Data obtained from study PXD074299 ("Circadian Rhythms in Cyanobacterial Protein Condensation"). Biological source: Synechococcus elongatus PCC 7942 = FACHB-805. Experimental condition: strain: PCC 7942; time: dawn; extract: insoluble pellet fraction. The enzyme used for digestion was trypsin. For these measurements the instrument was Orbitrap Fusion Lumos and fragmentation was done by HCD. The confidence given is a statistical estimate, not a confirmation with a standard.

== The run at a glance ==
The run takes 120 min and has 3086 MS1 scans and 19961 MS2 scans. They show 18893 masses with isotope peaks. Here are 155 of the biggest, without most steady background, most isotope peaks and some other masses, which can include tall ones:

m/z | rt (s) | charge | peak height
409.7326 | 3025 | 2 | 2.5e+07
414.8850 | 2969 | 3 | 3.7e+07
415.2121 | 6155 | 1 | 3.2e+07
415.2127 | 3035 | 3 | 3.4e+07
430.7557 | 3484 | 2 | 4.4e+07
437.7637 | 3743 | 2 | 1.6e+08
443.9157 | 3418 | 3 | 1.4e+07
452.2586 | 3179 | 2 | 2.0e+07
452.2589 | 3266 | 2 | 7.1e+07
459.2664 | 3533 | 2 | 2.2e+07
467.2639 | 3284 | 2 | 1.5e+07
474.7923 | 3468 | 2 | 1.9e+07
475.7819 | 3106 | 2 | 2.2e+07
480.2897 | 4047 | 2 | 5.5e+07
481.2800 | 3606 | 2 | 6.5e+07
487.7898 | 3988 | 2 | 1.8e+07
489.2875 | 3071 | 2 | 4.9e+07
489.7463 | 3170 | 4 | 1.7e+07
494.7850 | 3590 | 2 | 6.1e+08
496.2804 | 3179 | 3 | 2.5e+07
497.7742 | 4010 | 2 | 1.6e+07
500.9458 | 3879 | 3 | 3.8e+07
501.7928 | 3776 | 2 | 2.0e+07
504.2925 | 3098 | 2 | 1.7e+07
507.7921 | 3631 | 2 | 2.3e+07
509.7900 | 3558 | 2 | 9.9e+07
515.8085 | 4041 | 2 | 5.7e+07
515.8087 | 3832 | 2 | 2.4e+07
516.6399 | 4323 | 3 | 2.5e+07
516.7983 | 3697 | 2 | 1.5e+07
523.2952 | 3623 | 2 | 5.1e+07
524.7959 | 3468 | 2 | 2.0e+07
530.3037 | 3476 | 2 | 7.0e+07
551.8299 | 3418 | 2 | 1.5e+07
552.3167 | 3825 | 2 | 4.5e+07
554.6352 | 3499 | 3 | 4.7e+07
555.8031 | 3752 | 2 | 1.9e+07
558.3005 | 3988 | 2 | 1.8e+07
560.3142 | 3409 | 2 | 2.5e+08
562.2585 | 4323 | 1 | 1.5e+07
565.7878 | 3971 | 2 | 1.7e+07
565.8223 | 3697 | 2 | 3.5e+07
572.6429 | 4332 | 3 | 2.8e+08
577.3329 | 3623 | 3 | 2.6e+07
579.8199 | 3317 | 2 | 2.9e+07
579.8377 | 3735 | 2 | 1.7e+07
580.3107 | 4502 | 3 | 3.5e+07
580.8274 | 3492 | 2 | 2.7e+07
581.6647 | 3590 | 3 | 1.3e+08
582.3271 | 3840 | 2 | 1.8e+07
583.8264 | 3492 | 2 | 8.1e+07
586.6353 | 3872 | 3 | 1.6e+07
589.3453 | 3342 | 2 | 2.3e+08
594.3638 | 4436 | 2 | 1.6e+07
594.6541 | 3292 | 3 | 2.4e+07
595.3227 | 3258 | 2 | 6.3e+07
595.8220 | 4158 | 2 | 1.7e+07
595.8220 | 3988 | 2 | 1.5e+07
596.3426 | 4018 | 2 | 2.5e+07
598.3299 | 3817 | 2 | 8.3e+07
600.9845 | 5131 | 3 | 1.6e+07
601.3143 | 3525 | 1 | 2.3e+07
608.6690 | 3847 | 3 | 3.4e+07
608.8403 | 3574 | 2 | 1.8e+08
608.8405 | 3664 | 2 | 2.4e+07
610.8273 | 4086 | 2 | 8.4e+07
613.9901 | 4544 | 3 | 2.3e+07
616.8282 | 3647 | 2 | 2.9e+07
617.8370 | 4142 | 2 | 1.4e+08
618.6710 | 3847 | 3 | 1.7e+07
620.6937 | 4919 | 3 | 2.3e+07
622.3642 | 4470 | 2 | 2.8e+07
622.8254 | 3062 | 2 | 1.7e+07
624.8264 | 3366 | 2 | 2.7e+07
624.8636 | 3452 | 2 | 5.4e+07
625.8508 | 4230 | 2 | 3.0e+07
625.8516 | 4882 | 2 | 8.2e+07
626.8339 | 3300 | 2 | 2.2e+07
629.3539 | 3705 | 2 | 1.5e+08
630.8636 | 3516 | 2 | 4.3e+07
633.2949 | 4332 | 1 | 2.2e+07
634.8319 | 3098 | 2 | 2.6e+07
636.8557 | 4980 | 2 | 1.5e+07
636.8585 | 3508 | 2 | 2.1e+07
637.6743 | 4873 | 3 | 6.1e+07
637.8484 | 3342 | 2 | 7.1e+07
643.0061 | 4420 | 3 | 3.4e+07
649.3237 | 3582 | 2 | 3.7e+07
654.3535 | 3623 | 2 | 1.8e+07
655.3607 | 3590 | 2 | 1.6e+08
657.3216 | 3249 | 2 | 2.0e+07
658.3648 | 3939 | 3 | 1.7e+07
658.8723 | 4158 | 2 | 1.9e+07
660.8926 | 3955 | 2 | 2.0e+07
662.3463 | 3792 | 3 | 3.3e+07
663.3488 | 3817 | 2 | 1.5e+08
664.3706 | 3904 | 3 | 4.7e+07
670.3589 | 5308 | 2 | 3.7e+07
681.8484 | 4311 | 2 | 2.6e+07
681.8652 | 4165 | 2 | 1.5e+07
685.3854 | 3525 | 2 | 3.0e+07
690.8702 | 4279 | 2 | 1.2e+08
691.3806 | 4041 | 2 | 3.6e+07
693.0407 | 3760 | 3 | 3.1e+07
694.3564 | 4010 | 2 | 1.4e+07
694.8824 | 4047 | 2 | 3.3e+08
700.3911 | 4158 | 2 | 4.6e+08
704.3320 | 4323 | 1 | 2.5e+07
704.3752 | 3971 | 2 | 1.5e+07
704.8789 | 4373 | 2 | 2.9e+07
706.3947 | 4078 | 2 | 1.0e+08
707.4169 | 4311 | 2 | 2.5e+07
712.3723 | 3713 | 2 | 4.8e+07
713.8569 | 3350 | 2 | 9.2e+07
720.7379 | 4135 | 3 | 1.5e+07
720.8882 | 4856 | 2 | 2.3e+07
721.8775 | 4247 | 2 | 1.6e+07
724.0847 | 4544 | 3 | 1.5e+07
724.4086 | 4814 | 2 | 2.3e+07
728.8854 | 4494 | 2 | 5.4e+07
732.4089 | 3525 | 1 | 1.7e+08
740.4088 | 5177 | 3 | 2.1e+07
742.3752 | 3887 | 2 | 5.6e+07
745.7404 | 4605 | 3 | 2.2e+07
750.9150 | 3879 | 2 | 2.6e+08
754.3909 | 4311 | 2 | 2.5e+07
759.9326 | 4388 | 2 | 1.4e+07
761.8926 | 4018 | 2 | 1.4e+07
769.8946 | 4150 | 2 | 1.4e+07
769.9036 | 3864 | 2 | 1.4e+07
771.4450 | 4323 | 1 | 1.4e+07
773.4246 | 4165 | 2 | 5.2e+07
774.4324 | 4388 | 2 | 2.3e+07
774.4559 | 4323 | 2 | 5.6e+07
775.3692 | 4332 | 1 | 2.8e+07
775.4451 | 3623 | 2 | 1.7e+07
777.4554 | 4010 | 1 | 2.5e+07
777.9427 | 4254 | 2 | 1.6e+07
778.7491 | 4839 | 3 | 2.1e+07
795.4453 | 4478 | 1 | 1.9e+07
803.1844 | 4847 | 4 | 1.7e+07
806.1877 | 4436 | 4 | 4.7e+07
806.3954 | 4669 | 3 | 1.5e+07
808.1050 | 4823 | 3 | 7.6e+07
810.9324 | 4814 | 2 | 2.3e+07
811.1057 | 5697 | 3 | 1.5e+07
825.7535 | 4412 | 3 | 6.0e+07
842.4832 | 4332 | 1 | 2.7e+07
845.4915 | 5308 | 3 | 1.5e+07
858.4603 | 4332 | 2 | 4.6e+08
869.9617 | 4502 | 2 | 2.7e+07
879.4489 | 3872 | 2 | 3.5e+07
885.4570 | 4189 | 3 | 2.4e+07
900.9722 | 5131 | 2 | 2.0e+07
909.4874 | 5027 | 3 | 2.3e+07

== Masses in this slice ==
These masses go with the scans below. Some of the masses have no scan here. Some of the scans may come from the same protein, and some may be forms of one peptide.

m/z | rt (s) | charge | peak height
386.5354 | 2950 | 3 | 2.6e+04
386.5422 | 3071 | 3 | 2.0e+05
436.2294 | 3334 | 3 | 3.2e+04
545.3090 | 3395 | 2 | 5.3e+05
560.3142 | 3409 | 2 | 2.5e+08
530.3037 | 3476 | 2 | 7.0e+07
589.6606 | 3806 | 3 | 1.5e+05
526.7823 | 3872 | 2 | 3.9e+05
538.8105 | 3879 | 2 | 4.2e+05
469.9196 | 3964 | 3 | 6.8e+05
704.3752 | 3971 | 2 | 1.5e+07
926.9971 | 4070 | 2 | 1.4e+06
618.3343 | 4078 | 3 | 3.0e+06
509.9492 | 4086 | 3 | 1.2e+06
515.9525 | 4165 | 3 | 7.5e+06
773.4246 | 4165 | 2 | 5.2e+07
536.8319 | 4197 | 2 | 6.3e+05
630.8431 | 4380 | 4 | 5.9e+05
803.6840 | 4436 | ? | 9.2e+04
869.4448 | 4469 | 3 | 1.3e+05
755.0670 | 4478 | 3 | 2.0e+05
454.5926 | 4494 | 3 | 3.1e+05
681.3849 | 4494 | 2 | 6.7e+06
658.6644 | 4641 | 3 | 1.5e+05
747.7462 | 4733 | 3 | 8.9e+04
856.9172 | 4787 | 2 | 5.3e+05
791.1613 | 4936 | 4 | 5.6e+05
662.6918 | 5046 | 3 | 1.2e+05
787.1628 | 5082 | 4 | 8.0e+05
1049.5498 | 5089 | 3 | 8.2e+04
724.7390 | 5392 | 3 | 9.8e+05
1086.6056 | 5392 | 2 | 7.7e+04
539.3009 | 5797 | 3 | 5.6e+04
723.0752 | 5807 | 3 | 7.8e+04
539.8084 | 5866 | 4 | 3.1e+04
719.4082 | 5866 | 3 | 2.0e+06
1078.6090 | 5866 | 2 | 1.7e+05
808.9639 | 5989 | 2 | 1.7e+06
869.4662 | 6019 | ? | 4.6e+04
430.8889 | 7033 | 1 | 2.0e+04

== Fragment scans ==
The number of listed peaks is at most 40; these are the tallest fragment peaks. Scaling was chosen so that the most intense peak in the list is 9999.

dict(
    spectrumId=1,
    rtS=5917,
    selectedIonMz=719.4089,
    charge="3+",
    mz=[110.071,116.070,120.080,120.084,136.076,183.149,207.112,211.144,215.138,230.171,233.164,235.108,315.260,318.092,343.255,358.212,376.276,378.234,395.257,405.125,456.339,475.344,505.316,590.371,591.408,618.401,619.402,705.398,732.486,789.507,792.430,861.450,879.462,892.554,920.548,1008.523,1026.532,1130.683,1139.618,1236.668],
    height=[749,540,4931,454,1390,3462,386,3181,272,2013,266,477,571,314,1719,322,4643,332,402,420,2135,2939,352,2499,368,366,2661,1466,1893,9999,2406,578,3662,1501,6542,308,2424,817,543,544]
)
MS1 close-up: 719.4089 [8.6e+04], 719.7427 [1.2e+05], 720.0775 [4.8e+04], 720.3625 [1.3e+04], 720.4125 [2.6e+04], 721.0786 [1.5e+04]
Putative peptide: (+229.16)-IIYLGMPLFSSDDVK(+229.16)
Match confidence: confident, 99%
Peaks accounted for:
789.507 → b5
920.548 → b6
120.080 → Imm-F
376.276 → y1
879.462 → y6
183.149 → PL-28 internal
211.144 → PL internal
475.344 → y2
619.402 → b3
590.371 → y3
1026.532 → y7
792.430 → y5
456.339 → b2
230.171 → tag ion
732.486 → b4
343.255 → b1
892.554 → a6
705.398 → y4
136.076 → Imm-Y
1130.683 → b8
861.450 → y6-18
315.260 → a1
1236.668 → y9
1139.618 → y8
235.108 → FS internal
405.125 → SSDD internal
207.112 → FS-28 internal
591.408 → a3
358.212 → PLF internal
318.092 → SDD internal
1008.523 → y7-18

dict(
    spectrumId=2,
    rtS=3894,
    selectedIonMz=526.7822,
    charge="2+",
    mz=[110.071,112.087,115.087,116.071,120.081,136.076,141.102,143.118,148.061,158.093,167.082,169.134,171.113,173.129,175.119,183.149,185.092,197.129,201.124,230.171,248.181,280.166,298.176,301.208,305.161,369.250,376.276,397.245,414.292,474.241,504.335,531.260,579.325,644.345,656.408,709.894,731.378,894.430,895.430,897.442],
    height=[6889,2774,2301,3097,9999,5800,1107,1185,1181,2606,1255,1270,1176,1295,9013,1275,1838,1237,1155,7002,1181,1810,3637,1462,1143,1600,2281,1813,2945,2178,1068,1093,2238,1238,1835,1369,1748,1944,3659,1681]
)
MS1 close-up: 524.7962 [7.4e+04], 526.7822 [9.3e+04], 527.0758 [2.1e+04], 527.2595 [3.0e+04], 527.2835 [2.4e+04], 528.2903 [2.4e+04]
Putative peptide: (+229.16)-EDGLSFR
Match confidence: confident, 99%
Peaks accounted for:
120.081 → Imm-F
175.119 → y1
230.171 → tag ion
112.087 → Imm-R-17
158.093 → y1-17
579.325 → y5
474.241 → b2
731.378 → b5
644.345 → b4
305.161 → y2-17
531.260 → b3

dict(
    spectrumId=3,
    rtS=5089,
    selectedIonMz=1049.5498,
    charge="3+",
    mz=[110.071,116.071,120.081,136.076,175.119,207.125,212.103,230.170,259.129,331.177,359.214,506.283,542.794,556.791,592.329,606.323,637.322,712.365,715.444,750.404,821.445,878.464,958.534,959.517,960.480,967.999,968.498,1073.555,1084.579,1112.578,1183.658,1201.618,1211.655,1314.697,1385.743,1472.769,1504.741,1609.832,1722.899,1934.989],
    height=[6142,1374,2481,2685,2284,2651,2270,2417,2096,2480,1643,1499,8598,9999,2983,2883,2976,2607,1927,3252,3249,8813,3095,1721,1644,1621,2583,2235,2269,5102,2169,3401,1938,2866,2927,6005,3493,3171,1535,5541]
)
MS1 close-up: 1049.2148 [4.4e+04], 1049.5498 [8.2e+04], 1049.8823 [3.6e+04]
Putative peptide: (+229.16)-EFMLAGPHVPDLHSAIQDNEAALLATR picked at isotope +1
Match confidence: confident, 99%
Peaks accounted for:
556.791 → b8^2
878.464 → b6
110.071 → Imm-H
1472.769 → y14
1934.989 → y18
1112.578 → b8
1201.618 → y11
750.404 → b4
821.445 → b5
1609.832 → y15
958.534 → y9
637.322 → b3
1385.743 → y13
606.323 → b9^2
1314.697 → y12
712.365 → b11^2
968.498 → y18^2+i
120.081 → Imm-F
230.170 → tag ion
175.119 → y1
1084.579 → a8
1073.555 → y10
1183.658 → a9
1211.655 → b9
715.444 → y7
359.214 → b1
967.999 → y18^2
1722.899 → y16
506.283 → b2

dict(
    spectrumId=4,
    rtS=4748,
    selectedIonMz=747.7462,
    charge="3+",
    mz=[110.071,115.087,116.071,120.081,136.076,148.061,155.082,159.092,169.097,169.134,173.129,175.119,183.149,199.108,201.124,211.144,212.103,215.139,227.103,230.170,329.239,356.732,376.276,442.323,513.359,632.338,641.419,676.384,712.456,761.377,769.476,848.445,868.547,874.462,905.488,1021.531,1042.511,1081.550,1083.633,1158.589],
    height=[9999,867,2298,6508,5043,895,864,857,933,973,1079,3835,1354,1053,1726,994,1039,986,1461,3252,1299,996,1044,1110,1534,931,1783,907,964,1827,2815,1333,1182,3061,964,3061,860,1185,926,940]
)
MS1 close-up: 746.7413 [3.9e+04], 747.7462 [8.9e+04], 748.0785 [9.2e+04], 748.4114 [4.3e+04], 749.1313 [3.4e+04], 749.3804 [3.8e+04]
Putative peptide: (+229.16)-VLAQAGVTNHFIEQISER
Match confidence: confident, 99%
Peaks accounted for:
110.071 → Imm-H
120.081 → Imm-F
175.119 → y1
230.170 → tag ion
874.462 → y7
1021.531 → y8
769.476 → b6
761.377 → y6
641.419 → b4
201.124 → VT internal
513.359 → b3
329.239 → b1
868.547 → b7
442.323 → b2
173.129 → VT-28 internal
712.456 → b5
1158.589 → y9
632.338 → y5
1083.633 → b9

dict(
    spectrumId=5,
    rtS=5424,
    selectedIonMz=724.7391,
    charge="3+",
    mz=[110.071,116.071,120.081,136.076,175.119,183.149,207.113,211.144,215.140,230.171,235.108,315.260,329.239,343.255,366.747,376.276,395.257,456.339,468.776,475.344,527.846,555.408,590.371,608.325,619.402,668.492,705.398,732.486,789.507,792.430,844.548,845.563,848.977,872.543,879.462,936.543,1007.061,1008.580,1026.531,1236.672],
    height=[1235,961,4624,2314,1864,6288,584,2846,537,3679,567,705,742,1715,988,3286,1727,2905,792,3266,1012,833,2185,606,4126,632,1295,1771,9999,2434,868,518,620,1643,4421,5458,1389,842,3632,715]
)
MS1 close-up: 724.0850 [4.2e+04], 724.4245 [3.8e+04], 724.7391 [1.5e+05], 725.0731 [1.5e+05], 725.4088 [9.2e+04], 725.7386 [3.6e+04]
Compared with scan 1, this peptide measures about 15.99 Da heavier. Recurring here: that scan's y1, y2, y3, y4, y5, y6, y7 and y9. Moved by the same mass: scan 1's b6 to 936.543.
Putative peptide: (+229.16)-IIYLGM(+15.99)PLFSSDDVK(+229.16)
Match confidence: confident, 99%
Peaks accounted for:
789.507 → b5
183.149 → PL-28 internal
936.543 → b6
120.081 → Imm-F
879.462 → y6
619.402 → b3
230.171 → tag ion
1026.531 → y7
376.276 → y1
475.344 → y2
456.339 → b2
211.144 → PL internal
792.430 → y5
136.076 → Imm-Y
590.371 → y3
732.486 → b4
343.255 → b1
872.543 → b6-64
705.398 → y4
1236.672 → y9
315.260 → a1
207.113 → FS-28 internal
235.108 → FS internal

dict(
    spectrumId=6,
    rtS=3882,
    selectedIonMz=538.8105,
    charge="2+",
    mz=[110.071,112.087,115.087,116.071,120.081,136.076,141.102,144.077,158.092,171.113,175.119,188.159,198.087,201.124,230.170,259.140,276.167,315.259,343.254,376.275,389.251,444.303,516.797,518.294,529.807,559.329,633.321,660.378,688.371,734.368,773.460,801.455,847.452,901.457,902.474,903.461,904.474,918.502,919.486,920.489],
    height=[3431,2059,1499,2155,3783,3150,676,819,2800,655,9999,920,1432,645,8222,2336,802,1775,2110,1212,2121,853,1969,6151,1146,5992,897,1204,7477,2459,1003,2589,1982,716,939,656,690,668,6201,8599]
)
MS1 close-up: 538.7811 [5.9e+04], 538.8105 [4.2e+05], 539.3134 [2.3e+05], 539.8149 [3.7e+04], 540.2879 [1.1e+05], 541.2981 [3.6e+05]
Putative peptide: (+229.16)-LTN(+0.98)ELTR
Match confidence: confident, 99%
Peaks accounted for:
175.119 → y1
230.170 → tag ion
688.371 → b4
518.294 → y4
559.329 → b3
158.092 → y1-17
801.455 → b5
734.368 → y6
259.140 → y2-17
389.251 → y3
343.254 → b1
112.087 → Imm-R-17
315.259 → a1
660.378 → a4
529.807 → p-18^2
773.460 → a5
633.321 → y5
444.303 → b2
276.167 → y2

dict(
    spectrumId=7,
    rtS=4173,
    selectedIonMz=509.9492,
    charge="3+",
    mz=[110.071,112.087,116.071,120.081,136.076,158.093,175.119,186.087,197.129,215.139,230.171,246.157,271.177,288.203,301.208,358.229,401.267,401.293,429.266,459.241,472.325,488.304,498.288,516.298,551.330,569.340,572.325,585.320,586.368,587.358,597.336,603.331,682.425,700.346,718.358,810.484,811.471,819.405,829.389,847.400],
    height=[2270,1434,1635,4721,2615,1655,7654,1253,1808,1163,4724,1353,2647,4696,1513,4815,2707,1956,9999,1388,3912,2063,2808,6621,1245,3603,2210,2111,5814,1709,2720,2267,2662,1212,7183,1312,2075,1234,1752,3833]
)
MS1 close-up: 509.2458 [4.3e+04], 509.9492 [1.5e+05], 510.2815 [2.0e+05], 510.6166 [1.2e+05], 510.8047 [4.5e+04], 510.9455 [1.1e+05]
Putative peptide: (+229.16)-AGASSDE(-18.01)INAIIR
Match confidence: leaning, 80%
Also possible: (+229.16)-AGASSD(-18.01)EINAIIR - doubtful, 5%
Localization is not certain.
Peaks accounted for (first sequence):
429.266 → b3
175.119 → y1
718.358 → b6
516.298 → b4
586.368 → y5
358.229 → b2
230.171 → tag ion
288.203 → y2
472.325 → y4
569.340 → y5-17
498.288 → b4-18
401.267 → a3
682.425 → y6-17
271.177 → y2-17
603.331 → b5
585.320 → b5-18
488.304 → a4
829.389 → b7
158.093 → y1-17
301.208 → b1
112.087 → Imm-R-17
810.484 → y7
186.087 → NA internal
700.346 → b6-18

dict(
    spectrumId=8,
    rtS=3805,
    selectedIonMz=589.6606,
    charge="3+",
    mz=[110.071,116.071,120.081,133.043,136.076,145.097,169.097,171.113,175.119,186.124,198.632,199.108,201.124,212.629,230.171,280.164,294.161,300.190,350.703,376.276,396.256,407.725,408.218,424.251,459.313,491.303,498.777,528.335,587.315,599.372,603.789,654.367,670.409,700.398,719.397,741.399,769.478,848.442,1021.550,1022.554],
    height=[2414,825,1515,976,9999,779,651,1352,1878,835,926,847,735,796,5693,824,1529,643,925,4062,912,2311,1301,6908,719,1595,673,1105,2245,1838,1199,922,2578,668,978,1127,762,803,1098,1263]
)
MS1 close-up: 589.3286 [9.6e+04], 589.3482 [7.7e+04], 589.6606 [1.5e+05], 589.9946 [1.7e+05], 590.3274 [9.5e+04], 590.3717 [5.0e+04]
Putative peptide: (+229.16)-VAQAAVEQSYDK(+229.16)
Match confidence: confident, 99%
Peaks accounted for:
136.076 → Imm-Y
230.171 → tag ion
376.276 → y1
670.409 → b5
599.372 → b4
491.303 → y2
741.399 → y4
528.335 → b3
654.367 → y3
769.478 → b6

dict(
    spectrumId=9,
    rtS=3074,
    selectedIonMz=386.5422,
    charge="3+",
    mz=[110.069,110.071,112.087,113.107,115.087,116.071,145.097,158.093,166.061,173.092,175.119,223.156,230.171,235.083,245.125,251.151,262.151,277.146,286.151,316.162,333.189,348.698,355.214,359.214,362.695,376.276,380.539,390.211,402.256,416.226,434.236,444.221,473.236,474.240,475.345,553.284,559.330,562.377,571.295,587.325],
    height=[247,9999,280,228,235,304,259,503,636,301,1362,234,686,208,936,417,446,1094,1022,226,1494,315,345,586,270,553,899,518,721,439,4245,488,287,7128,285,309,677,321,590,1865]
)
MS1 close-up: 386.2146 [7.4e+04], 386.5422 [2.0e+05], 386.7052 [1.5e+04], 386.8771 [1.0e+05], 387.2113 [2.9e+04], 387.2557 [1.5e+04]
Putative peptide: (+229.16)-EDLHTASR
Match confidence: confident, 99%
Peaks accounted for:
110.071 → Imm-H
474.240 → b2
434.236 → y4
587.325 → b3
333.189 → y3
175.119 → y1
277.146 → y5-18^2
286.151 → y5^2
245.125 → y2-17
380.539 → p-18^3
230.171 → tag ion
559.330 → a3
571.295 → y5
359.214 → b1
158.093 → y1-17
262.151 → y2
416.226 → y4-18
251.151 → LH internal
553.284 → y5-18
173.092 → TA internal
112.087 → Imm-R-17
362.695 → b4^2
145.097 → TA-28 internal
223.156 → LH-28 internal
316.162 → y3-17

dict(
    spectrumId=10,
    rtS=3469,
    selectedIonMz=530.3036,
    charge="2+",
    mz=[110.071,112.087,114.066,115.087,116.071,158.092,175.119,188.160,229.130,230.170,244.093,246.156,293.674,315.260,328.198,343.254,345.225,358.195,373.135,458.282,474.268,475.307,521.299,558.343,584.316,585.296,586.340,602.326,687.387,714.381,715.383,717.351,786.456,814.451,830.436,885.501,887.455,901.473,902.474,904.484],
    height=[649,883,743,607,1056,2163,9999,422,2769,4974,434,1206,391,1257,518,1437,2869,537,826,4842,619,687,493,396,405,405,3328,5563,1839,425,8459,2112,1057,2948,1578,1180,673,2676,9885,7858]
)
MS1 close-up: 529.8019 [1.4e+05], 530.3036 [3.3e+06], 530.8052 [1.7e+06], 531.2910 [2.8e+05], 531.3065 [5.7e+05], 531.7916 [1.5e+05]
Putative peptide: (+229.16)-LDQEVAR
Match confidence: confident, 99%
Peaks accounted for:
175.119 → y1
715.383 → b4
602.326 → y5
230.170 → tag ion
458.282 → b2
586.340 → b3
814.451 → b5
345.225 → y3
229.130 → y2-17
158.092 → y1-17
717.351 → y6
687.387 → a4
343.254 → b1
315.260 → a1
246.156 → y2
786.456 → a5
112.087 → Imm-R-17
373.135 → DQE internal
474.268 → y4
328.198 → y3-17
521.299 → p-18^2
244.093 → DQ internal
584.316 → y5-18
585.296 → y5-17
558.343 → a3

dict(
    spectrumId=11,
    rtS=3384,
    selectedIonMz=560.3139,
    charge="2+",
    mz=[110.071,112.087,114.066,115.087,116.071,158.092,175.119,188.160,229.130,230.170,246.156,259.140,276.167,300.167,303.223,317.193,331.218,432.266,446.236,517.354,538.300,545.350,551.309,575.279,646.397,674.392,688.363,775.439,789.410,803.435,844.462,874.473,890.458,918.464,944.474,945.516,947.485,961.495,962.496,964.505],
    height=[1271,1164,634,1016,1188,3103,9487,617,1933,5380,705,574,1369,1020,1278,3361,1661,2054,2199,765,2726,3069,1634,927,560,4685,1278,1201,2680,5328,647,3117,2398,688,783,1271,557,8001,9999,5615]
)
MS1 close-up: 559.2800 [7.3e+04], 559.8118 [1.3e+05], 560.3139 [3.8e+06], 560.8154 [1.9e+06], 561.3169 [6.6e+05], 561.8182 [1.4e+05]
Putative peptide: (+229.16)-TTIEEAAR
Match confidence: confident, 99%
Peaks accounted for:
175.119 → y1
230.170 → tag ion
803.435 → b5
674.392 → b4
317.193 → y3
874.473 → b6
158.092 → y1-17
545.350 → b3
789.410 → y7
446.236 → y4
432.266 → b2
229.130 → y2-17
331.218 → b1
551.309 → p-18^2
303.223 → a1
688.363 → y6
945.516 → b7
775.439 → a5
112.087 → Imm-R-17
300.167 → y3-17
575.279 → y5
517.354 → a3
246.156 → y2
646.397 → a4

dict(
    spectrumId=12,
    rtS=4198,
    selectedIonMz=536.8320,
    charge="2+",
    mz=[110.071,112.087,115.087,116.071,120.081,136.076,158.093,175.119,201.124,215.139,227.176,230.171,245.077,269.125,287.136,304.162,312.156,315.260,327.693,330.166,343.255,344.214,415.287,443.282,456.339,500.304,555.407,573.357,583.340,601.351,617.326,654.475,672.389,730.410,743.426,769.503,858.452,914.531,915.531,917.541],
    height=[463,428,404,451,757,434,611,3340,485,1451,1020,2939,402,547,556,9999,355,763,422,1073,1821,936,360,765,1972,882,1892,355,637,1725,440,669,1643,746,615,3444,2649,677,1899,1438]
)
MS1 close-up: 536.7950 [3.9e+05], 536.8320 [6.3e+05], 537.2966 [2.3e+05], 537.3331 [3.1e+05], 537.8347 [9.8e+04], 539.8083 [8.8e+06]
Putative peptide: (+229.16)-LLVVDER
Match confidence: confident, 99%
Peaks accounted for:
304.162 → y2
769.503 → b5
175.119 → y1
230.171 → tag ion
456.339 → b2
555.407 → b3
343.255 → b1
315.260 → a1
730.410 → y6
654.475 → b4
158.093 → y1-17
287.136 → y2-17
617.326 → y5
112.087 → Imm-R-17
245.077 → DE internal

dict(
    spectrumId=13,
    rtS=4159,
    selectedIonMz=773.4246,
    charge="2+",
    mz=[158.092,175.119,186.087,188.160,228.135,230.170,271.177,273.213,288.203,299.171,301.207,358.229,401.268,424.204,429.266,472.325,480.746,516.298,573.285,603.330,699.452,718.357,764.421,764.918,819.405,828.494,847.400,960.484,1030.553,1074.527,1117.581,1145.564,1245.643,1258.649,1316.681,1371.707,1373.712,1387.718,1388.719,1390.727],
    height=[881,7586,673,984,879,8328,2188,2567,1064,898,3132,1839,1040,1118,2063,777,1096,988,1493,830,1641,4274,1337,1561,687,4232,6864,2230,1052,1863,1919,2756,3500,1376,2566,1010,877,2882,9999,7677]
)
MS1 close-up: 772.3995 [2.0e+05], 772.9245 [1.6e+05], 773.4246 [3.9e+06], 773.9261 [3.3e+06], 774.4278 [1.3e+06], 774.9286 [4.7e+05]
Putative peptide: (+229.16)-AGASSDEINAIIR
Match confidence: confident, 99%
Peaks accounted for:
230.170 → tag ion
175.119 → y1
847.400 → b7
718.357 → b6
828.494 → y7
1245.643 → y12
301.207 → b1
1145.564 → b10
273.213 → a1
960.484 → b8
271.177 → y2-17
429.266 → b3
1117.581 → y10
1074.527 → b9
358.229 → b2
699.452 → y6
764.918 → p-17^2
1258.649 → b11
764.421 → p-18^2
288.203 → y2
1030.553 → y9
401.268 → a3
516.298 → b4
299.171 → INA internal
158.092 → y1-17
228.135 → IN internal
603.330 → b5
472.325 → y4
819.405 → a7
186.087 → NA internal

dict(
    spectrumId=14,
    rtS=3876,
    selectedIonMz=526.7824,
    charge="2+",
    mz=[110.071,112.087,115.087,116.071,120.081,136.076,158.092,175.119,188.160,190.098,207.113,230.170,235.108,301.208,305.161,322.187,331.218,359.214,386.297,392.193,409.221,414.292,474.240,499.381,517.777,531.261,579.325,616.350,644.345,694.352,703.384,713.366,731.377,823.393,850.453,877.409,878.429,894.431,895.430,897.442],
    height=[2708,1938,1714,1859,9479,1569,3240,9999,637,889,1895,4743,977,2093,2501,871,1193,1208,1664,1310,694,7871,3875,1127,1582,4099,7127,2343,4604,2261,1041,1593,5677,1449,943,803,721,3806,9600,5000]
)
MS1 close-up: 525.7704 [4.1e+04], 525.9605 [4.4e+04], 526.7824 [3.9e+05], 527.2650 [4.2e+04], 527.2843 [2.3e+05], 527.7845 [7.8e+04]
Same precursor as scan 2 and at about the same time. The peaks in common include that scan's b2, b3, b4, b5, y1 and y5.
Putative peptide: (+229.16)-EDGLSFR
Match confidence: confident, 99%
Peaks accounted for:
175.119 → y1
120.081 → Imm-F
579.325 → y5
731.377 → b5
230.170 → tag ion
644.345 → b4
531.261 → b3
474.240 → b2
158.092 → y1-17
305.161 → y2-17
616.350 → a4
694.352 → y6
112.087 → Imm-R-17
207.113 → SF-28 internal
713.366 → b5-18
517.777 → p-18^2
392.193 → y3-17
359.214 → b1
331.218 → a1
703.384 → a5
235.108 → SF internal
322.187 → y2
409.221 → y3

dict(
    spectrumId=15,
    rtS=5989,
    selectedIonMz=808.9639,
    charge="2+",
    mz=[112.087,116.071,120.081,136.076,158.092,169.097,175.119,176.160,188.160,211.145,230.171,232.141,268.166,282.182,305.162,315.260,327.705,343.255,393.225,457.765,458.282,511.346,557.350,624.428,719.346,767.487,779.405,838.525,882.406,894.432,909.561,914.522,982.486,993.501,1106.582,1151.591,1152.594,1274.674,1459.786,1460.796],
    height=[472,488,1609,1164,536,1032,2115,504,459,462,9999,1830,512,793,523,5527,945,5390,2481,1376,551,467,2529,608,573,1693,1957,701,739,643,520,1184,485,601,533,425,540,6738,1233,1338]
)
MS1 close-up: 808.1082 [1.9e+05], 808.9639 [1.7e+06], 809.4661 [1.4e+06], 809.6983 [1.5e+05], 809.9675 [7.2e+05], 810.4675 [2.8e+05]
Putative peptide: (+229.16)-IPALVDAISDAFR
Match confidence: confident, 99%
Peaks accounted for:
230.171 → tag ion
1274.674 → y12
315.260 → a1
343.255 → b1
393.225 → y3
175.119 → y1
779.405 → y7
120.081 → Imm-F
169.097 → PA internal
282.182 → PAL internal
838.525 → b6
894.432 → y8
624.428 → b4
993.501 → y9
158.092 → y1-17
1106.582 → y10
305.162 → y2-17
909.561 → b7
112.087 → Imm-R-17
511.346 → b3

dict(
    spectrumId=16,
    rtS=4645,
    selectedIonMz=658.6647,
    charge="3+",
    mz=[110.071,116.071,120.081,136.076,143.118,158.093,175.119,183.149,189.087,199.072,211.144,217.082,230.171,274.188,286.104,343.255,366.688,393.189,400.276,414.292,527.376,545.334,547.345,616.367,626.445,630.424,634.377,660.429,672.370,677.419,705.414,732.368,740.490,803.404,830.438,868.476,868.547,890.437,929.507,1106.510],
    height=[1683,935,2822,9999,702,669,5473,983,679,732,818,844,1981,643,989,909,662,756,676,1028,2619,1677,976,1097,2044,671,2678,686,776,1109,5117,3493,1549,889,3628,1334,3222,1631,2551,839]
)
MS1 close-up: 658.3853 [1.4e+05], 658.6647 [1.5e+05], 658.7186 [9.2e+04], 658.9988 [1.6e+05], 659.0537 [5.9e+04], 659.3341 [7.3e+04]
Putative peptide: (+229.16)-LGFSAYSESAPLEW(+31.99)R
Match confidence: fairly confident, 90%
Peaks accounted for:
136.076 → Imm-Y
175.119 → y1
705.414 → b5
732.368 → y5
120.081 → Imm-F
634.377 → b4
230.171 → tag ion
890.437 → y7
868.476 → b6
677.419 → a5
616.367 → b4-18
183.149 → PL-28 internal
547.345 → b3
343.255 → b1
803.404 → y6
217.082 → SE internal
1106.510 → y9
211.144 → PL internal
393.189 → y2
199.072 → SE-18 internal
189.087 → SE-28 internal
400.276 → b2
158.093 → y1-17
366.688 → y5^2

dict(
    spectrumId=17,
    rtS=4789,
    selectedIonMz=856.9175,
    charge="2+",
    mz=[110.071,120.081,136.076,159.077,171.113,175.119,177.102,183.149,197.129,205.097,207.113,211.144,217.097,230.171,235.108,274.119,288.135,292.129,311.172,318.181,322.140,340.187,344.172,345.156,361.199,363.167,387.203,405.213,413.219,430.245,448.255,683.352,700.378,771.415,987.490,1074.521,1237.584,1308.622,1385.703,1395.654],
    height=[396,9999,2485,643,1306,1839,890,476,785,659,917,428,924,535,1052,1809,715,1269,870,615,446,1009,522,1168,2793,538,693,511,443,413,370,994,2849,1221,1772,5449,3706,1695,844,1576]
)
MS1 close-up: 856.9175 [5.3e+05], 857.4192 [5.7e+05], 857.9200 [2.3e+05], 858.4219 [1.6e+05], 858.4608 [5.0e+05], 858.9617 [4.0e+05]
Putative peptide: LGFSAYSESAPLEWR
Match confidence: confident, 99%
Peaks accounted for:
120.081 → Imm-F
1074.521 → y9
1237.584 → y10
700.378 → y5
361.199 → y2
136.076 → Imm-Y
175.119 → y1
274.119 → GFS-18 internal
987.490 → y8
1308.622 → y11
1395.654 → y12
171.113 → b2
292.129 → GFS internal
771.415 → y6
235.108 → FS internal
340.187 → PLE internal
683.352 → y5-17
217.097 → FS-18 internal
207.113 → FS-28 internal
177.102 → GF-28 internal
387.203 → b4-18
205.097 → GF internal
159.077 → SA internal
318.181 → b3
363.167 → GFSA internal
344.172 → y2-17
405.213 → b4
183.149 → PL-28 internal
322.140 → SAY internal
211.144 → PL internal

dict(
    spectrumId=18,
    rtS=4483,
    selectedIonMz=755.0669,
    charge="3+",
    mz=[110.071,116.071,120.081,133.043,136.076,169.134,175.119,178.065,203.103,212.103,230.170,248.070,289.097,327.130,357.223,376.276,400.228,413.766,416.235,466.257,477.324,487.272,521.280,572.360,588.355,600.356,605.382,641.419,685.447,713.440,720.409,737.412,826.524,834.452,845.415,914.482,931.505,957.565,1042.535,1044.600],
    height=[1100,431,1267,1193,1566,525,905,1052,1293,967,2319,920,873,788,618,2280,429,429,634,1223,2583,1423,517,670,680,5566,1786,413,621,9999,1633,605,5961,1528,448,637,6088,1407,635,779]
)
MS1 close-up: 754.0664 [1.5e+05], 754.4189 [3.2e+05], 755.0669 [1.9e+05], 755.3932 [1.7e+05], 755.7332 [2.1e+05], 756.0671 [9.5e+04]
Putative peptide: (+229.16)-GEALLIMSC(+57.02)QPNDQTK(+229.16)
Match confidence: confident, 99%
Peaks accounted for:
713.440 → b5
931.505 → y6
826.524 → b6
600.356 → b4
477.324 → y2
230.170 → tag ion
376.276 → y1
605.382 → y3
720.409 → y4
834.452 → y5
487.272 → b3
957.565 → b7
466.257 → y6^2
133.043 → Imm-C(cam)
212.103 → PN internal
248.070 → SC(+57.02) internal
289.097 → C(+57.02)Q internal
327.130 → PND internal
1044.600 → b8
588.355 → y3-17
572.360 → a4
914.482 → y6-17
1042.535 → y7-17
416.235 → b2
685.447 → a5
521.280 → y7-18^2

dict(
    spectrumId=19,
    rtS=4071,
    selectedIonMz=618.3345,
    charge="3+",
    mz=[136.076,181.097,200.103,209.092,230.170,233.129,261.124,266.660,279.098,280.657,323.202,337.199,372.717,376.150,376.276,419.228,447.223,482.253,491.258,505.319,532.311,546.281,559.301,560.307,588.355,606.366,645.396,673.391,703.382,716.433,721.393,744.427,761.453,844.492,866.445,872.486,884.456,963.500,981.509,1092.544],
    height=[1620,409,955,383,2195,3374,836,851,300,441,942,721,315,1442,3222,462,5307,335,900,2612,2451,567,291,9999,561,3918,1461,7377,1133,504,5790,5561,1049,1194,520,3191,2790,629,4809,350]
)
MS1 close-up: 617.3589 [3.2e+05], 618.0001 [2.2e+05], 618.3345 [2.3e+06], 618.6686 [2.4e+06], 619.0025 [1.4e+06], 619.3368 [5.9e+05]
Putative peptide: (+229.16)-GC(+57.02)LIAQPYDTEK(+229.16)
Match confidence: confident, 99%
Peaks accounted for:
560.307 → b3
673.391 → b4
721.393 → y4
744.427 → b5
447.223 → b2
981.509 → y6
606.366 → y3
233.129 → PY-28 internal
376.276 → y1
872.486 → b6
884.456 → y5
505.319 → y2
532.311 → a3
230.170 → tag ion
136.076 → Imm-Y
645.396 → a4
376.150 → PYD internal
844.492 → a6
703.382 → y4-18
200.103 → AQ internal
491.258 → y6^2
261.124 → PY internal
963.500 → y6-18
546.281 → y7-18^2
588.355 → y3-18
866.445 → y5-18
716.433 → a5
419.228 → a2
1092.544 → y7-17
482.253 → y6-18^2
279.098 → YD internal

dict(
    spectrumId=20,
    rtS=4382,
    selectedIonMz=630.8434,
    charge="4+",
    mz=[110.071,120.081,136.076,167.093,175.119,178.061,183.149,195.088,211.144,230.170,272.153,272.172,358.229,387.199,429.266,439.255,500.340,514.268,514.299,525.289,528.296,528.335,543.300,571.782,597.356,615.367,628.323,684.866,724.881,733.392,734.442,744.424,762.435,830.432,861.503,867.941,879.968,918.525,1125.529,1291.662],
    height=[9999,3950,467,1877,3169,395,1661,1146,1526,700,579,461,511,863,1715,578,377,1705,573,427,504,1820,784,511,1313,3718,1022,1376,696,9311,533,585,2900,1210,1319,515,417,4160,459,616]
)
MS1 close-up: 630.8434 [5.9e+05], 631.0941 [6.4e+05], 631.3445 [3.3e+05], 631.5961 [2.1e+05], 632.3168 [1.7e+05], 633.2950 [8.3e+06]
Putative peptide: (+229.16)-GAAVSFVGHPLIDQLQDRPDR
Match confidence: confident, 99%
Peaks accounted for:
110.071 → Imm-H
733.392 → y12^2
918.525 → b8
120.081 → Imm-F
615.367 → b5
175.119 → y1
762.435 → b6
167.093 → GH-28 internal
528.335 → b4
429.266 → b3
514.268 → y8^2
183.149 → PL-28 internal
211.144 → PL internal
684.866 → y11^2
861.503 → b7
597.356 → b5-18
830.432 → y14^2
195.088 → GH internal
628.323 → y10^2
387.199 → y3
543.300 → y4
230.170 → tag ion
724.881 → y12-17^2
272.153 → y4^2
439.255 → PLID internal
734.442 → a6
571.782 → y9^2
358.229 → b2
528.296 → b9^2
1125.529 → y9-17
525.289 → y4-18
879.968 → y15^2
500.340 → a4

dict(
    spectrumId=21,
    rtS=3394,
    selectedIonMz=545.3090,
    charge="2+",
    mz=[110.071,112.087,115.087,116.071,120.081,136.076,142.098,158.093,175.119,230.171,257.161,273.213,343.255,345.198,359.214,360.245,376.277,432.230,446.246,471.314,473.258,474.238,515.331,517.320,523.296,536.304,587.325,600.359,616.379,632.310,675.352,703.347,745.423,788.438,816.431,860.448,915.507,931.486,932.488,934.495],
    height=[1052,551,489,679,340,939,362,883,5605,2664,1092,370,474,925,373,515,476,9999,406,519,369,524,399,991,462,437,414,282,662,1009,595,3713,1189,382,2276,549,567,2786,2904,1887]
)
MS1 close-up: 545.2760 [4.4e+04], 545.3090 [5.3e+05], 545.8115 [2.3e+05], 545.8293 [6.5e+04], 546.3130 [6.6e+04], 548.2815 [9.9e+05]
Putative peptide: (+229.16)-DETGAIVR
Match confidence: confident, 99%
Peaks accounted for:
175.119 → y1
703.347 → b5
230.171 → tag ion
816.431 → b6
745.423 → y7
257.161 → y2-17
632.310 → b4
345.198 → b1
158.093 → y1-17
616.379 → y6
675.352 → a5
915.507 → b7
112.087 → Imm-R-17
474.238 → b2
536.304 → p-18^2
446.246 → a2
515.331 → y5
788.438 → a6

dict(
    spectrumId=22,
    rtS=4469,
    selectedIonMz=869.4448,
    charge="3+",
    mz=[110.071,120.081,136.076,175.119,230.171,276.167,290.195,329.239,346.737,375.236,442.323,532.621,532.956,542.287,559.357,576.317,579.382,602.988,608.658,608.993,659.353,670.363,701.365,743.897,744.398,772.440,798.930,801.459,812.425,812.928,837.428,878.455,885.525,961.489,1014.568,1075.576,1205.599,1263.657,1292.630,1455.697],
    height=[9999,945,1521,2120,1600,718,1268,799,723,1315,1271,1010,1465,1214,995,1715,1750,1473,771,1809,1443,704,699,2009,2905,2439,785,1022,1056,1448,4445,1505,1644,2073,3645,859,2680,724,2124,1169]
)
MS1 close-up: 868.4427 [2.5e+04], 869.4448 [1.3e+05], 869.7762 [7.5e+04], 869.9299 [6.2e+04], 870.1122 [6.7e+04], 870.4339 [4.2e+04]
Putative peptide: (+229.16)-AQTELLEHYSPETPIAVC(+57.02)YR
Match confidence: fairly confident, 90%
Peaks accounted for:
110.071 → Imm-H
1014.568 → b7
1205.599 → y10
772.440 → b5
1292.630 → y11
175.119 → y1
961.489 → y8-18
576.317 → b8^2
885.525 → b6
230.171 → tag ion
136.076 → Imm-Y
878.455 → y7
659.353 → b4
1455.697 → y12
701.365 → b10^2
Another precursor seems to contribute: (+229.16)-VIHLVEHAENDHLSLAEASTLC(+57.02)NQAIVTR, 4+, precursor 868.21. Ions: y2 276.167, y3 375.236, b2 442.323, y5 559.357, b3 579.382, y7 801.459

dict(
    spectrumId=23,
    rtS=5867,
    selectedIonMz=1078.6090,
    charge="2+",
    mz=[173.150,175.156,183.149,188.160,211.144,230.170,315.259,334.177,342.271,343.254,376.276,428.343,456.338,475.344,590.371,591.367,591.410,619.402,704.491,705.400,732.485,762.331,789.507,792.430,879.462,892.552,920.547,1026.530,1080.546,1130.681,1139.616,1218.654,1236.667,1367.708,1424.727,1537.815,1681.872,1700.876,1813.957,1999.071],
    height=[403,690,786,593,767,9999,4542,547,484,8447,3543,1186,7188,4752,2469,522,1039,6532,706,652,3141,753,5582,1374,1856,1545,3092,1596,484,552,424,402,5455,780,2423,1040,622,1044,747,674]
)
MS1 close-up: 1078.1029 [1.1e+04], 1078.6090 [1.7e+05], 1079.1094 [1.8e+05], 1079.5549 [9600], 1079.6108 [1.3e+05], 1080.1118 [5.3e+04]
The same neutral mass as scan 1, in a different charge state. Shared peaks include that scan's y2, y3, y4, y5, y6, y7, y8 and y9.
Putative peptide: (+229.16)-IIYLGMPLFSSDDVK(+229.16)
Match confidence: confident, 99%
Peaks accounted for:
230.170 → tag ion
343.254 → b1
456.338 → b2
619.402 → b3
789.507 → b5
1236.667 → y9
475.344 → y2
315.259 → a1
376.276 → y1
732.485 → b4
920.547 → b6
590.371 → y3
1424.727 → y11
879.462 → y6
1026.530 → y7
892.552 → a6
792.430 → y5
428.343 → a2
1700.876 → y13
1537.815 → y12
591.410 → a3
183.149 → PL-28 internal
1367.708 → y10
211.144 → PL internal
1813.957 → y14
704.491 → a4
705.400 → y4
1681.872 → b13
1130.681 → b8
334.177 → YLG internal
591.367 → y3+i
1139.616 → y8
1218.654 → y9-18

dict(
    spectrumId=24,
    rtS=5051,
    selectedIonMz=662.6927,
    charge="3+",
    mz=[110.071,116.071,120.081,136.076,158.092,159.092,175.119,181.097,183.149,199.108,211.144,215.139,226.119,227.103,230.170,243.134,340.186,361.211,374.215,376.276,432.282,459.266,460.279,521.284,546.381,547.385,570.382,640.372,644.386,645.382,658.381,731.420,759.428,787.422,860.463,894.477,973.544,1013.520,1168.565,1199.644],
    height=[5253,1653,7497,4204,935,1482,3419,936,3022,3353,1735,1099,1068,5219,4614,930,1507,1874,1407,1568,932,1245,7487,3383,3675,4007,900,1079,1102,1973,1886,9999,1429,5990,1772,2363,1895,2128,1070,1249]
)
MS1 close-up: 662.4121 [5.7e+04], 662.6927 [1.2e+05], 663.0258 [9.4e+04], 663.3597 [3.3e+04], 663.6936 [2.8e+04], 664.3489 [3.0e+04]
Putative peptide: (+229.16)-MVPTEPELEPIFAAGR
Match confidence: confident, 99%
Peaks accounted for:
731.420 → y7
120.081 → Imm-F
460.279 → b2
787.422 → b5
227.103 → EP internal
230.170 → tag ion
175.119 → y1
521.284 → y5
199.108 → PT internal
183.149 → PI-28 internal
1013.520 → b7
973.544 → y9
658.381 → b4
361.211 → b1
860.463 → y8
211.144 → PI internal
340.186 → PEL internal
759.428 → a5
374.215 → y4
1199.644 → y11
215.139 → EL-28 internal
640.372 → b4-18
181.097 → PT-18 internal
158.092 → y1-17
432.282 → a2
243.134 → EL internal

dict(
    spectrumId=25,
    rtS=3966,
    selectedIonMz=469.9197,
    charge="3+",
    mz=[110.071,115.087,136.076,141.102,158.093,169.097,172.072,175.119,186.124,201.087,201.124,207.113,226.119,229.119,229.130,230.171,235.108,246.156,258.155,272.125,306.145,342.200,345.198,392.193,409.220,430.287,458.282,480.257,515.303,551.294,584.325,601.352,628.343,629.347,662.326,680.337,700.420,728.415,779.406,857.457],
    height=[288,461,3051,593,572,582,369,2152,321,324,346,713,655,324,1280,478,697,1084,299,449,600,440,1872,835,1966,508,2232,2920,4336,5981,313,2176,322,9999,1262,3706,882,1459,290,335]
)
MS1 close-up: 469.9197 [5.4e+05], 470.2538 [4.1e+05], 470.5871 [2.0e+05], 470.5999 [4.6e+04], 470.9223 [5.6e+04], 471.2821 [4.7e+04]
Putative peptide: (+229.16)-DLGNVEAAYAR
Match confidence: confident, 99%
Peaks accounted for:
629.347 → b4
551.294 → y5
515.303 → b3
680.337 → y6
136.076 → Imm-Y
480.257 → y4
458.282 → b2
601.352 → a4
175.119 → y1
409.220 → y3
345.198 → b1
728.415 → b5
229.130 → y2-17
662.326 → y6-18
246.156 → y2
700.420 → a5
392.193 → y3-17
207.113 → AY-28 internal
235.108 → AY internal
306.145 → AAY internal
158.093 → y1-17
430.287 → a2
230.171 → tag ion
272.125 → EAA internal
172.072 → GN internal
201.124 → VE-28 internal
857.457 → b6
201.087 → EA internal
229.119 → VE internal
779.406 → y7

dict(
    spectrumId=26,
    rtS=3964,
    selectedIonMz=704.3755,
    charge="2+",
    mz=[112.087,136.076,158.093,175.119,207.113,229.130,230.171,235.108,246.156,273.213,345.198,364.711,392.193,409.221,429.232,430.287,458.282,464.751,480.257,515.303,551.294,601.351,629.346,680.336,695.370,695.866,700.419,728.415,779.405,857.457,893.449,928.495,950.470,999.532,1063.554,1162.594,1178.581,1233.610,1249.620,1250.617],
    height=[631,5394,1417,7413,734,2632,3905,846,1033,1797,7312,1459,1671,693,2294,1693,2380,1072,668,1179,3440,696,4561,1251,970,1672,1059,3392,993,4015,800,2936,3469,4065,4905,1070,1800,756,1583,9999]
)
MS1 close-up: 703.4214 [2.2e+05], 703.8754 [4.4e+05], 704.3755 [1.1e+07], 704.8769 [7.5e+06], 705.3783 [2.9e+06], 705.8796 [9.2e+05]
The same neutral mass as scan 25, at another charge and at about the same time. Shared peaks include scan 25's b6, y1, y2, y3, y4, y5, y6 and y7.
Putative peptide: (+229.16)-DLGNVEAAYAR
Match confidence: confident, 99%
Peaks accounted for:
175.119 → y1
345.198 → b1
136.076 → Imm-Y
1063.554 → y10
629.346 → b4
999.532 → b8
857.457 → b6
230.171 → tag ion
950.470 → y9
551.294 → y5
728.415 → b5
928.495 → b7
229.130 → y2-17
458.282 → b2
430.287 → a2
695.866 → p-17^2
392.193 → y3-17
158.093 → y1-17
680.336 → y6
515.303 → b3
1162.594 → b9
700.419 → a5
246.156 → y2
779.405 → y7
695.370 → p-18^2
235.108 → AY internal
893.449 → y8
207.113 → AY-28 internal
601.351 → a4
409.221 → y3
480.257 → y4
112.087 → Imm-R-17

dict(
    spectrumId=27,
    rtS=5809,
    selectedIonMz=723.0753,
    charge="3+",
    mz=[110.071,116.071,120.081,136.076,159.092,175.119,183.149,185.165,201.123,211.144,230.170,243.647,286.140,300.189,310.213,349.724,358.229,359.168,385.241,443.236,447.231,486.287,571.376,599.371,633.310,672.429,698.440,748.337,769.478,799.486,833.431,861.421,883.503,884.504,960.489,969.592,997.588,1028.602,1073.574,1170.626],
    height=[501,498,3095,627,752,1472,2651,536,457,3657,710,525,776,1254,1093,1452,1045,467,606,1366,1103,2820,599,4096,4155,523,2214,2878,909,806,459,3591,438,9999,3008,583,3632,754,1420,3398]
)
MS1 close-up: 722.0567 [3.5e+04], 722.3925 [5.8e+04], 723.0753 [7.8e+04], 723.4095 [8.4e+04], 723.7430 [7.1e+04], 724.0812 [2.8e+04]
Putative peptide: (+229.16)-QQLVADLPLVIDWANSR
Match confidence: confident, 99%
Peaks accounted for:
884.504 → b6
633.310 → y5
599.371 → b3
211.144 → LP internal
997.588 → b7
861.421 → y7
1170.626 → y10
960.489 → y8
748.337 → y6
486.287 → b2
183.149 → LP-28 internal
698.440 → b4
175.119 → y1
1073.574 → y9
447.231 → y4
310.213 → PLV internal
358.229 → b1
769.478 → b5
286.140 → VAD internal
159.092 → Imm-W
230.170 → tag ion
571.376 → a3
969.592 → a7
359.168 → y3-17

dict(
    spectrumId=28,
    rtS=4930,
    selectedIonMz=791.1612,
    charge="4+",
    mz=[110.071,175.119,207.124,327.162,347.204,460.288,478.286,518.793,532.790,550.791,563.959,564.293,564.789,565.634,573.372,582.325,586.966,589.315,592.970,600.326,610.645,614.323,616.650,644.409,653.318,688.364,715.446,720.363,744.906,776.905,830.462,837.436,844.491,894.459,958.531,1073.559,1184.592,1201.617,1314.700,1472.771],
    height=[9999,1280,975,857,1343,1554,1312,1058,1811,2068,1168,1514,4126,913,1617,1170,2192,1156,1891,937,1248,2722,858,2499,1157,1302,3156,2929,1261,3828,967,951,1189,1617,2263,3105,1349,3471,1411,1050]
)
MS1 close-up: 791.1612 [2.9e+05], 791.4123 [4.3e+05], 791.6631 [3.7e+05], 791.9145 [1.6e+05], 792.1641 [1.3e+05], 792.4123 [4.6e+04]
Putative peptide: (+229.16)-EFM(+15.99)LAGPHVPDLHSAIQDNEAALLATR
Match confidence: confident, 99%
Peaks accounted for:
110.071 → Imm-H
564.789 → b8^2
776.905 → b12^2
1201.617 → y11
715.446 → y7
1073.559 → y10
720.363 → b11^2
614.323 → b9^2
644.409 → y6
958.531 → y9
592.970 → b14^3
573.372 → y5
894.459 → b6
460.288 → y4
564.293 → b13^3+i
1314.700 → y12
1184.592 → y11-17
347.204 → y3
478.286 → a2
175.119 → y1
844.491 → y8
563.959 → b13^3
653.318 → b3
589.315 → b3-64
1472.771 → y14
830.462 → b6-64
837.436 → b5
616.650 → b15^3

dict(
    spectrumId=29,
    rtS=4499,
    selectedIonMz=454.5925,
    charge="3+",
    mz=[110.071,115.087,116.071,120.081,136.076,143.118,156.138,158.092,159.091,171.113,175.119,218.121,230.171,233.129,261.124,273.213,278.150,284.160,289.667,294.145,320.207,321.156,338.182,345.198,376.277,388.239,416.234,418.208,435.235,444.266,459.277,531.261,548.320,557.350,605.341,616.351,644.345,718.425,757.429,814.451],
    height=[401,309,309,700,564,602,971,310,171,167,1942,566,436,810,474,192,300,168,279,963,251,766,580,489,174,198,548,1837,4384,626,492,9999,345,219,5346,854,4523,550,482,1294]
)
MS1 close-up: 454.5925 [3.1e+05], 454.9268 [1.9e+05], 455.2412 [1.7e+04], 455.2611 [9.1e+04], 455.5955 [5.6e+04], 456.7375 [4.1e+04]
Putative peptide: (+229.16)-DADLIGIPYR
Match confidence: confident, 99%
Peaks accounted for:
531.261 → b3
605.341 → y5
644.345 → b4
435.235 → y3
175.119 → y1
418.208 → y3-17
814.451 → b6
616.351 → a4
233.129 → PY-28 internal
321.156 → y2-17
143.118 → IG-28 internal
338.182 → y2
218.121 → y3^2
136.076 → Imm-Y
718.425 → y6
416.234 → b2
345.198 → b1
757.429 → b5
261.124 → PY internal
230.171 → tag ion
548.320 → y4
158.092 → y1-17
388.239 → a2
171.113 → IG internal

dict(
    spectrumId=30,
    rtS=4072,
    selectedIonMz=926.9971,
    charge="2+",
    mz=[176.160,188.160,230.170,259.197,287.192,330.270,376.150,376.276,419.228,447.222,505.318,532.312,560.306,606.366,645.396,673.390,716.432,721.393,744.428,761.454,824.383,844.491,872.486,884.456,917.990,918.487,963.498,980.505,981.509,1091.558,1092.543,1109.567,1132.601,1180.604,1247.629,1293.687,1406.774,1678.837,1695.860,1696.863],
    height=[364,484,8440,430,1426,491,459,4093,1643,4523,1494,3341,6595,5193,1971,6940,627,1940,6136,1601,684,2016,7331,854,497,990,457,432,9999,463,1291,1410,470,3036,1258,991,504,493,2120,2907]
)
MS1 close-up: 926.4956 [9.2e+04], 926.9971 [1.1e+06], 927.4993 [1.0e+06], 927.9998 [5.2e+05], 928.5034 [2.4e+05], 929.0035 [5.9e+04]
The same neutral mass as scan 19, at another charge and at about the same time. The peaks in common include that scan's b5, b6, y1, y2, y3, y4, y5 and y6.
Putative peptide: (+229.16)-GC(+57.02)LIAQPYDTEK(+229.16)
Match confidence: confident, 99%
Peaks accounted for:
981.509 → y6
230.170 → tag ion
872.486 → b6
673.390 → b4
560.306 → b3
744.428 → b5
606.366 → y3
447.222 → b2
376.276 → y1
532.312 → a3
1180.604 → y8
844.491 → a6
645.396 → a4
721.393 → y4
419.228 → a2
505.318 → y2
287.192 → b1
1109.567 → y7
1092.543 → y7-17
1247.629 → b9
1293.687 → y9
918.487 → p-17^2
884.456 → y5
716.432 → a5
1406.774 → y10
917.990 → p-18^2
1132.601 → b8
1091.558 → y7-18
376.150 → PYD internal
963.498 → y6-18
259.197 → a1

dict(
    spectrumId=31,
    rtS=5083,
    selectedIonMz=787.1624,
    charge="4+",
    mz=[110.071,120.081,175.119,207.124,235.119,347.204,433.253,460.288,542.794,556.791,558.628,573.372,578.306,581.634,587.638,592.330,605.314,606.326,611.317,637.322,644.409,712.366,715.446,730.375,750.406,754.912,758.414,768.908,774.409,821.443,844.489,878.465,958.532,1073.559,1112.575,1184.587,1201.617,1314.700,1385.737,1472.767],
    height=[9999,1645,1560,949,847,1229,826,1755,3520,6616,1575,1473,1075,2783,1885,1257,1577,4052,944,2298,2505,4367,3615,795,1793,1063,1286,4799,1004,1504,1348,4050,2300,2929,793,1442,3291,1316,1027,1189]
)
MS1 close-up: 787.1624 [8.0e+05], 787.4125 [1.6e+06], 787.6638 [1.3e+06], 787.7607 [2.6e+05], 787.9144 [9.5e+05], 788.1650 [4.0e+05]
Compared with scan 28, the neutral mass is about 16.00 Da lighter. Recurring here: scan 28's y6, y7, y8, y9, y10, y11, y12 and y14. Moved by the same mass, divided by the ion's charge: scan 28's b3 to 637.322, b5 to 821.443, b6 to 878.465, b8^2 to 556.791, b9^2 to 606.326.
Putative peptide: (+229.16)-EFMLAGPHVPDLHSAIQDNEAALLATR
Match confidence: confident, 99%
Peaks accounted for:
110.071 → Imm-H
556.791 → b8^2
768.908 → b12^2
712.366 → b11^2
606.326 → b9^2
878.465 → b6
715.446 → y7
1201.617 → y11
1073.559 → y10
644.409 → y6
958.532 → y9
637.322 → b3
587.638 → b14^3
750.406 → b4
460.288 → y4
120.081 → Imm-F
558.628 → b13^3
175.119 → y1
821.443 → b5
573.372 → y5
1184.587 → y11-17
844.489 → y8
1314.700 → y12
347.204 → y3
1472.767 → y14
1385.737 → y13
207.124 → PH-28 internal
611.317 → b15^3
235.119 → PH internal
1112.575 → b8

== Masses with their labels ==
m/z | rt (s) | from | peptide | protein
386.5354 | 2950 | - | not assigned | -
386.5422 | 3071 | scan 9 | (+229.16)-EDLHTASR | Dihydroorotase, multifunctional complex type (Q31QZ9)
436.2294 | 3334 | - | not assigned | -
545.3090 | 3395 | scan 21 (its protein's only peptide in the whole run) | (+229.16)-DETGAIVR | histidine kinase (Q31NI2) (rests on one peptide)
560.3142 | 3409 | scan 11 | (+229.16)-TTIEEAAR | Lipid-A-disaccharide synthase (Q31PQ7)
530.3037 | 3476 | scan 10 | (+229.16)-LDQEVAR | Phycobilisome rod linker polypeptide (Q31PE0)
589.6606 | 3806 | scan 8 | (+229.16)-VAQAAVEQSYDK(+229.16) | proS
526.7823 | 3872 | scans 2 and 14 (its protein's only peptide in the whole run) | (+229.16)-EDGLSFR | cofH (rests on one peptide)
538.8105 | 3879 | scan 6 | (+229.16)-LTN(+0.98)ELTR | proS
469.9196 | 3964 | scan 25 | (+229.16)-DLGNVEAAYAR | purC
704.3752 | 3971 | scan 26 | (+229.16)-DLGNVEAAYAR | purC
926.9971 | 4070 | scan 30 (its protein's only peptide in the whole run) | (+229.16)-GC(+57.02)LIAQPYDTEK(+229.16) | glyQ (rests on one peptide)
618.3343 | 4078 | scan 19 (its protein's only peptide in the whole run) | (+229.16)-GC(+57.02)LIAQPYDTEK(+229.16) | glyQ (rests on one peptide)
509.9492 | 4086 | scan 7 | (+229.16)-AGASSDE(-18.01)INAIIR (site uncertain) | Phycobilisome rod linker polypeptide (Q31PE0)
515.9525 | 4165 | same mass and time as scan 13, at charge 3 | (+229.16)-AGASSDEINAIIR | Phycobilisome rod linker polypeptide (Q31PE0)
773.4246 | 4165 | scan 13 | (+229.16)-AGASSDEINAIIR | Phycobilisome rod linker polypeptide (Q31PE0)
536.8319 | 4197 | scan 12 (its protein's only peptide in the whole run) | (+229.16)-LLVVDER | Diguanylate cyclase with GAF sensor (Q31LE3) (rests on one peptide)
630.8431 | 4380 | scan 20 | (+229.16)-GAAVSFVGHPLIDQLQDRPDR | Lipid-A-disaccharide synthase (Q31PQ7)
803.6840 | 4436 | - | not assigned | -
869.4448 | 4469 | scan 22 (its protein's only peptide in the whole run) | (+229.16)-AQTELLEHYSPETPIAVC(+57.02)YR | Precorrin-4 C11-methyltransferase (Q31NW0) (rests on one peptide)
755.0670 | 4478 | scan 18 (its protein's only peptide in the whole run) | (+229.16)-GEALLIMSC(+57.02)QPNDQTK(+229.16) | Transcriptional regulator, GntR family (Q31S47) (rests on one peptide)
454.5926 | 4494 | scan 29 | (+229.16)-DADLIGIPYR | proS
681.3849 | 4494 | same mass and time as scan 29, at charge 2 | (+229.16)-DADLIGIPYR | proS
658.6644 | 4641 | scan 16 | (+229.16)-LGFSAYSESAPLEW(+31.99)R | Phycobilisome rod linker polypeptide (Q31PE0)
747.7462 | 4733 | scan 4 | (+229.16)-VLAQAGVTNHFIEQISER | purC
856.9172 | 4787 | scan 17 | LGFSAYSESAPLEWR | Phycobilisome rod linker polypeptide (Q31PE0)
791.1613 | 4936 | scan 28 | (+229.16)-EFM(+15.99)LAGPHVPDLHSAIQDNEAALLATR | Dihydroorotase, multifunctional complex type (Q31QZ9)
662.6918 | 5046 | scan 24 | (+229.16)-MVPTEPELEPIFAAGR | Dihydroorotase, multifunctional complex type (Q31QZ9)
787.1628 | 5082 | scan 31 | (+229.16)-EFMLAGPHVPDLHSAIQDNEAALLATR | Dihydroorotase, multifunctional complex type (Q31QZ9)
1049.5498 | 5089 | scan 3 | (+229.16)-EFMLAGPHVPDLHSAIQDNEAALLATR picked at isotope +1 | Dihydroorotase, multifunctional complex type (Q31QZ9)
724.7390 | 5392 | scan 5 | (+229.16)-IIYLGM(+15.99)PLFSSDDVK(+229.16) | clpR
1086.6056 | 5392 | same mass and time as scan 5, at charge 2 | (+229.16)-IIYLGM(+15.99)PLFSSDDVK(+229.16) | clpR
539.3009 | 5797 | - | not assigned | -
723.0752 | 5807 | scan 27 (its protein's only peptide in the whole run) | (+229.16)-QQLVADLPLVIDWANSR | DNA polymerase III, alpha subunit / Intein (Q31QR7) (rests on one peptide)
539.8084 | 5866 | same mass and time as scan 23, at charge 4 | (+229.16)-IIYLGMPLFSSDDVK(+229.16) | clpR
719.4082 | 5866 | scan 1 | (+229.16)-IIYLGMPLFSSDDVK(+229.16) | clpR
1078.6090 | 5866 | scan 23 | (+229.16)-IIYLGMPLFSSDDVK(+229.16) | clpR
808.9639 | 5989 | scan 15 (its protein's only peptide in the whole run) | (+229.16)-IPALVDAISDAFR | Coenzyme Q (Ubiquinone) biosynthesis protein Coq4 (Q31Q69) (rests on one peptide)
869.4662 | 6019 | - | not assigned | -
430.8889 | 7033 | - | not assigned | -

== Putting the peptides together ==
- Scans 3, 9, 24, 28 and 31: 3 peptides of Dihydroorotase, multifunctional complex type (Synpcc7942_0488, Q31QZ9). These scans cover residues 74-81, 157-172 and 190-216 of its 442 residues.
- Scans 4, 25 and 26: 2 peptides of Phosphoribosylaminoimidazole-succinocarboxamide synthase (purC, Q31PR2). These scans cover residues 58-75 and 220-230 of its 241 residues.
- Scans 6, 8 and 29: 3 peptides of Proline--tRNA ligase (proS, Q31LT0). These scans cover residues 312-318, 478-489 and 548-557 of its 600 residues.
- Scans 7, 10, 13, 16 and 17: 3 peptides of Phycobilisome rod linker polypeptide (Synpcc7942_1049, Q31PE0). These scans cover residues 10-37 and 189-195 of its 273 residues.
- Scans 11 and 20: 2 peptides of Lipid-A-disaccharide synthase (Synpcc7942_0932, Q31PQ7). These scans cover residues 163-183 and 244-251 of its 399 residues.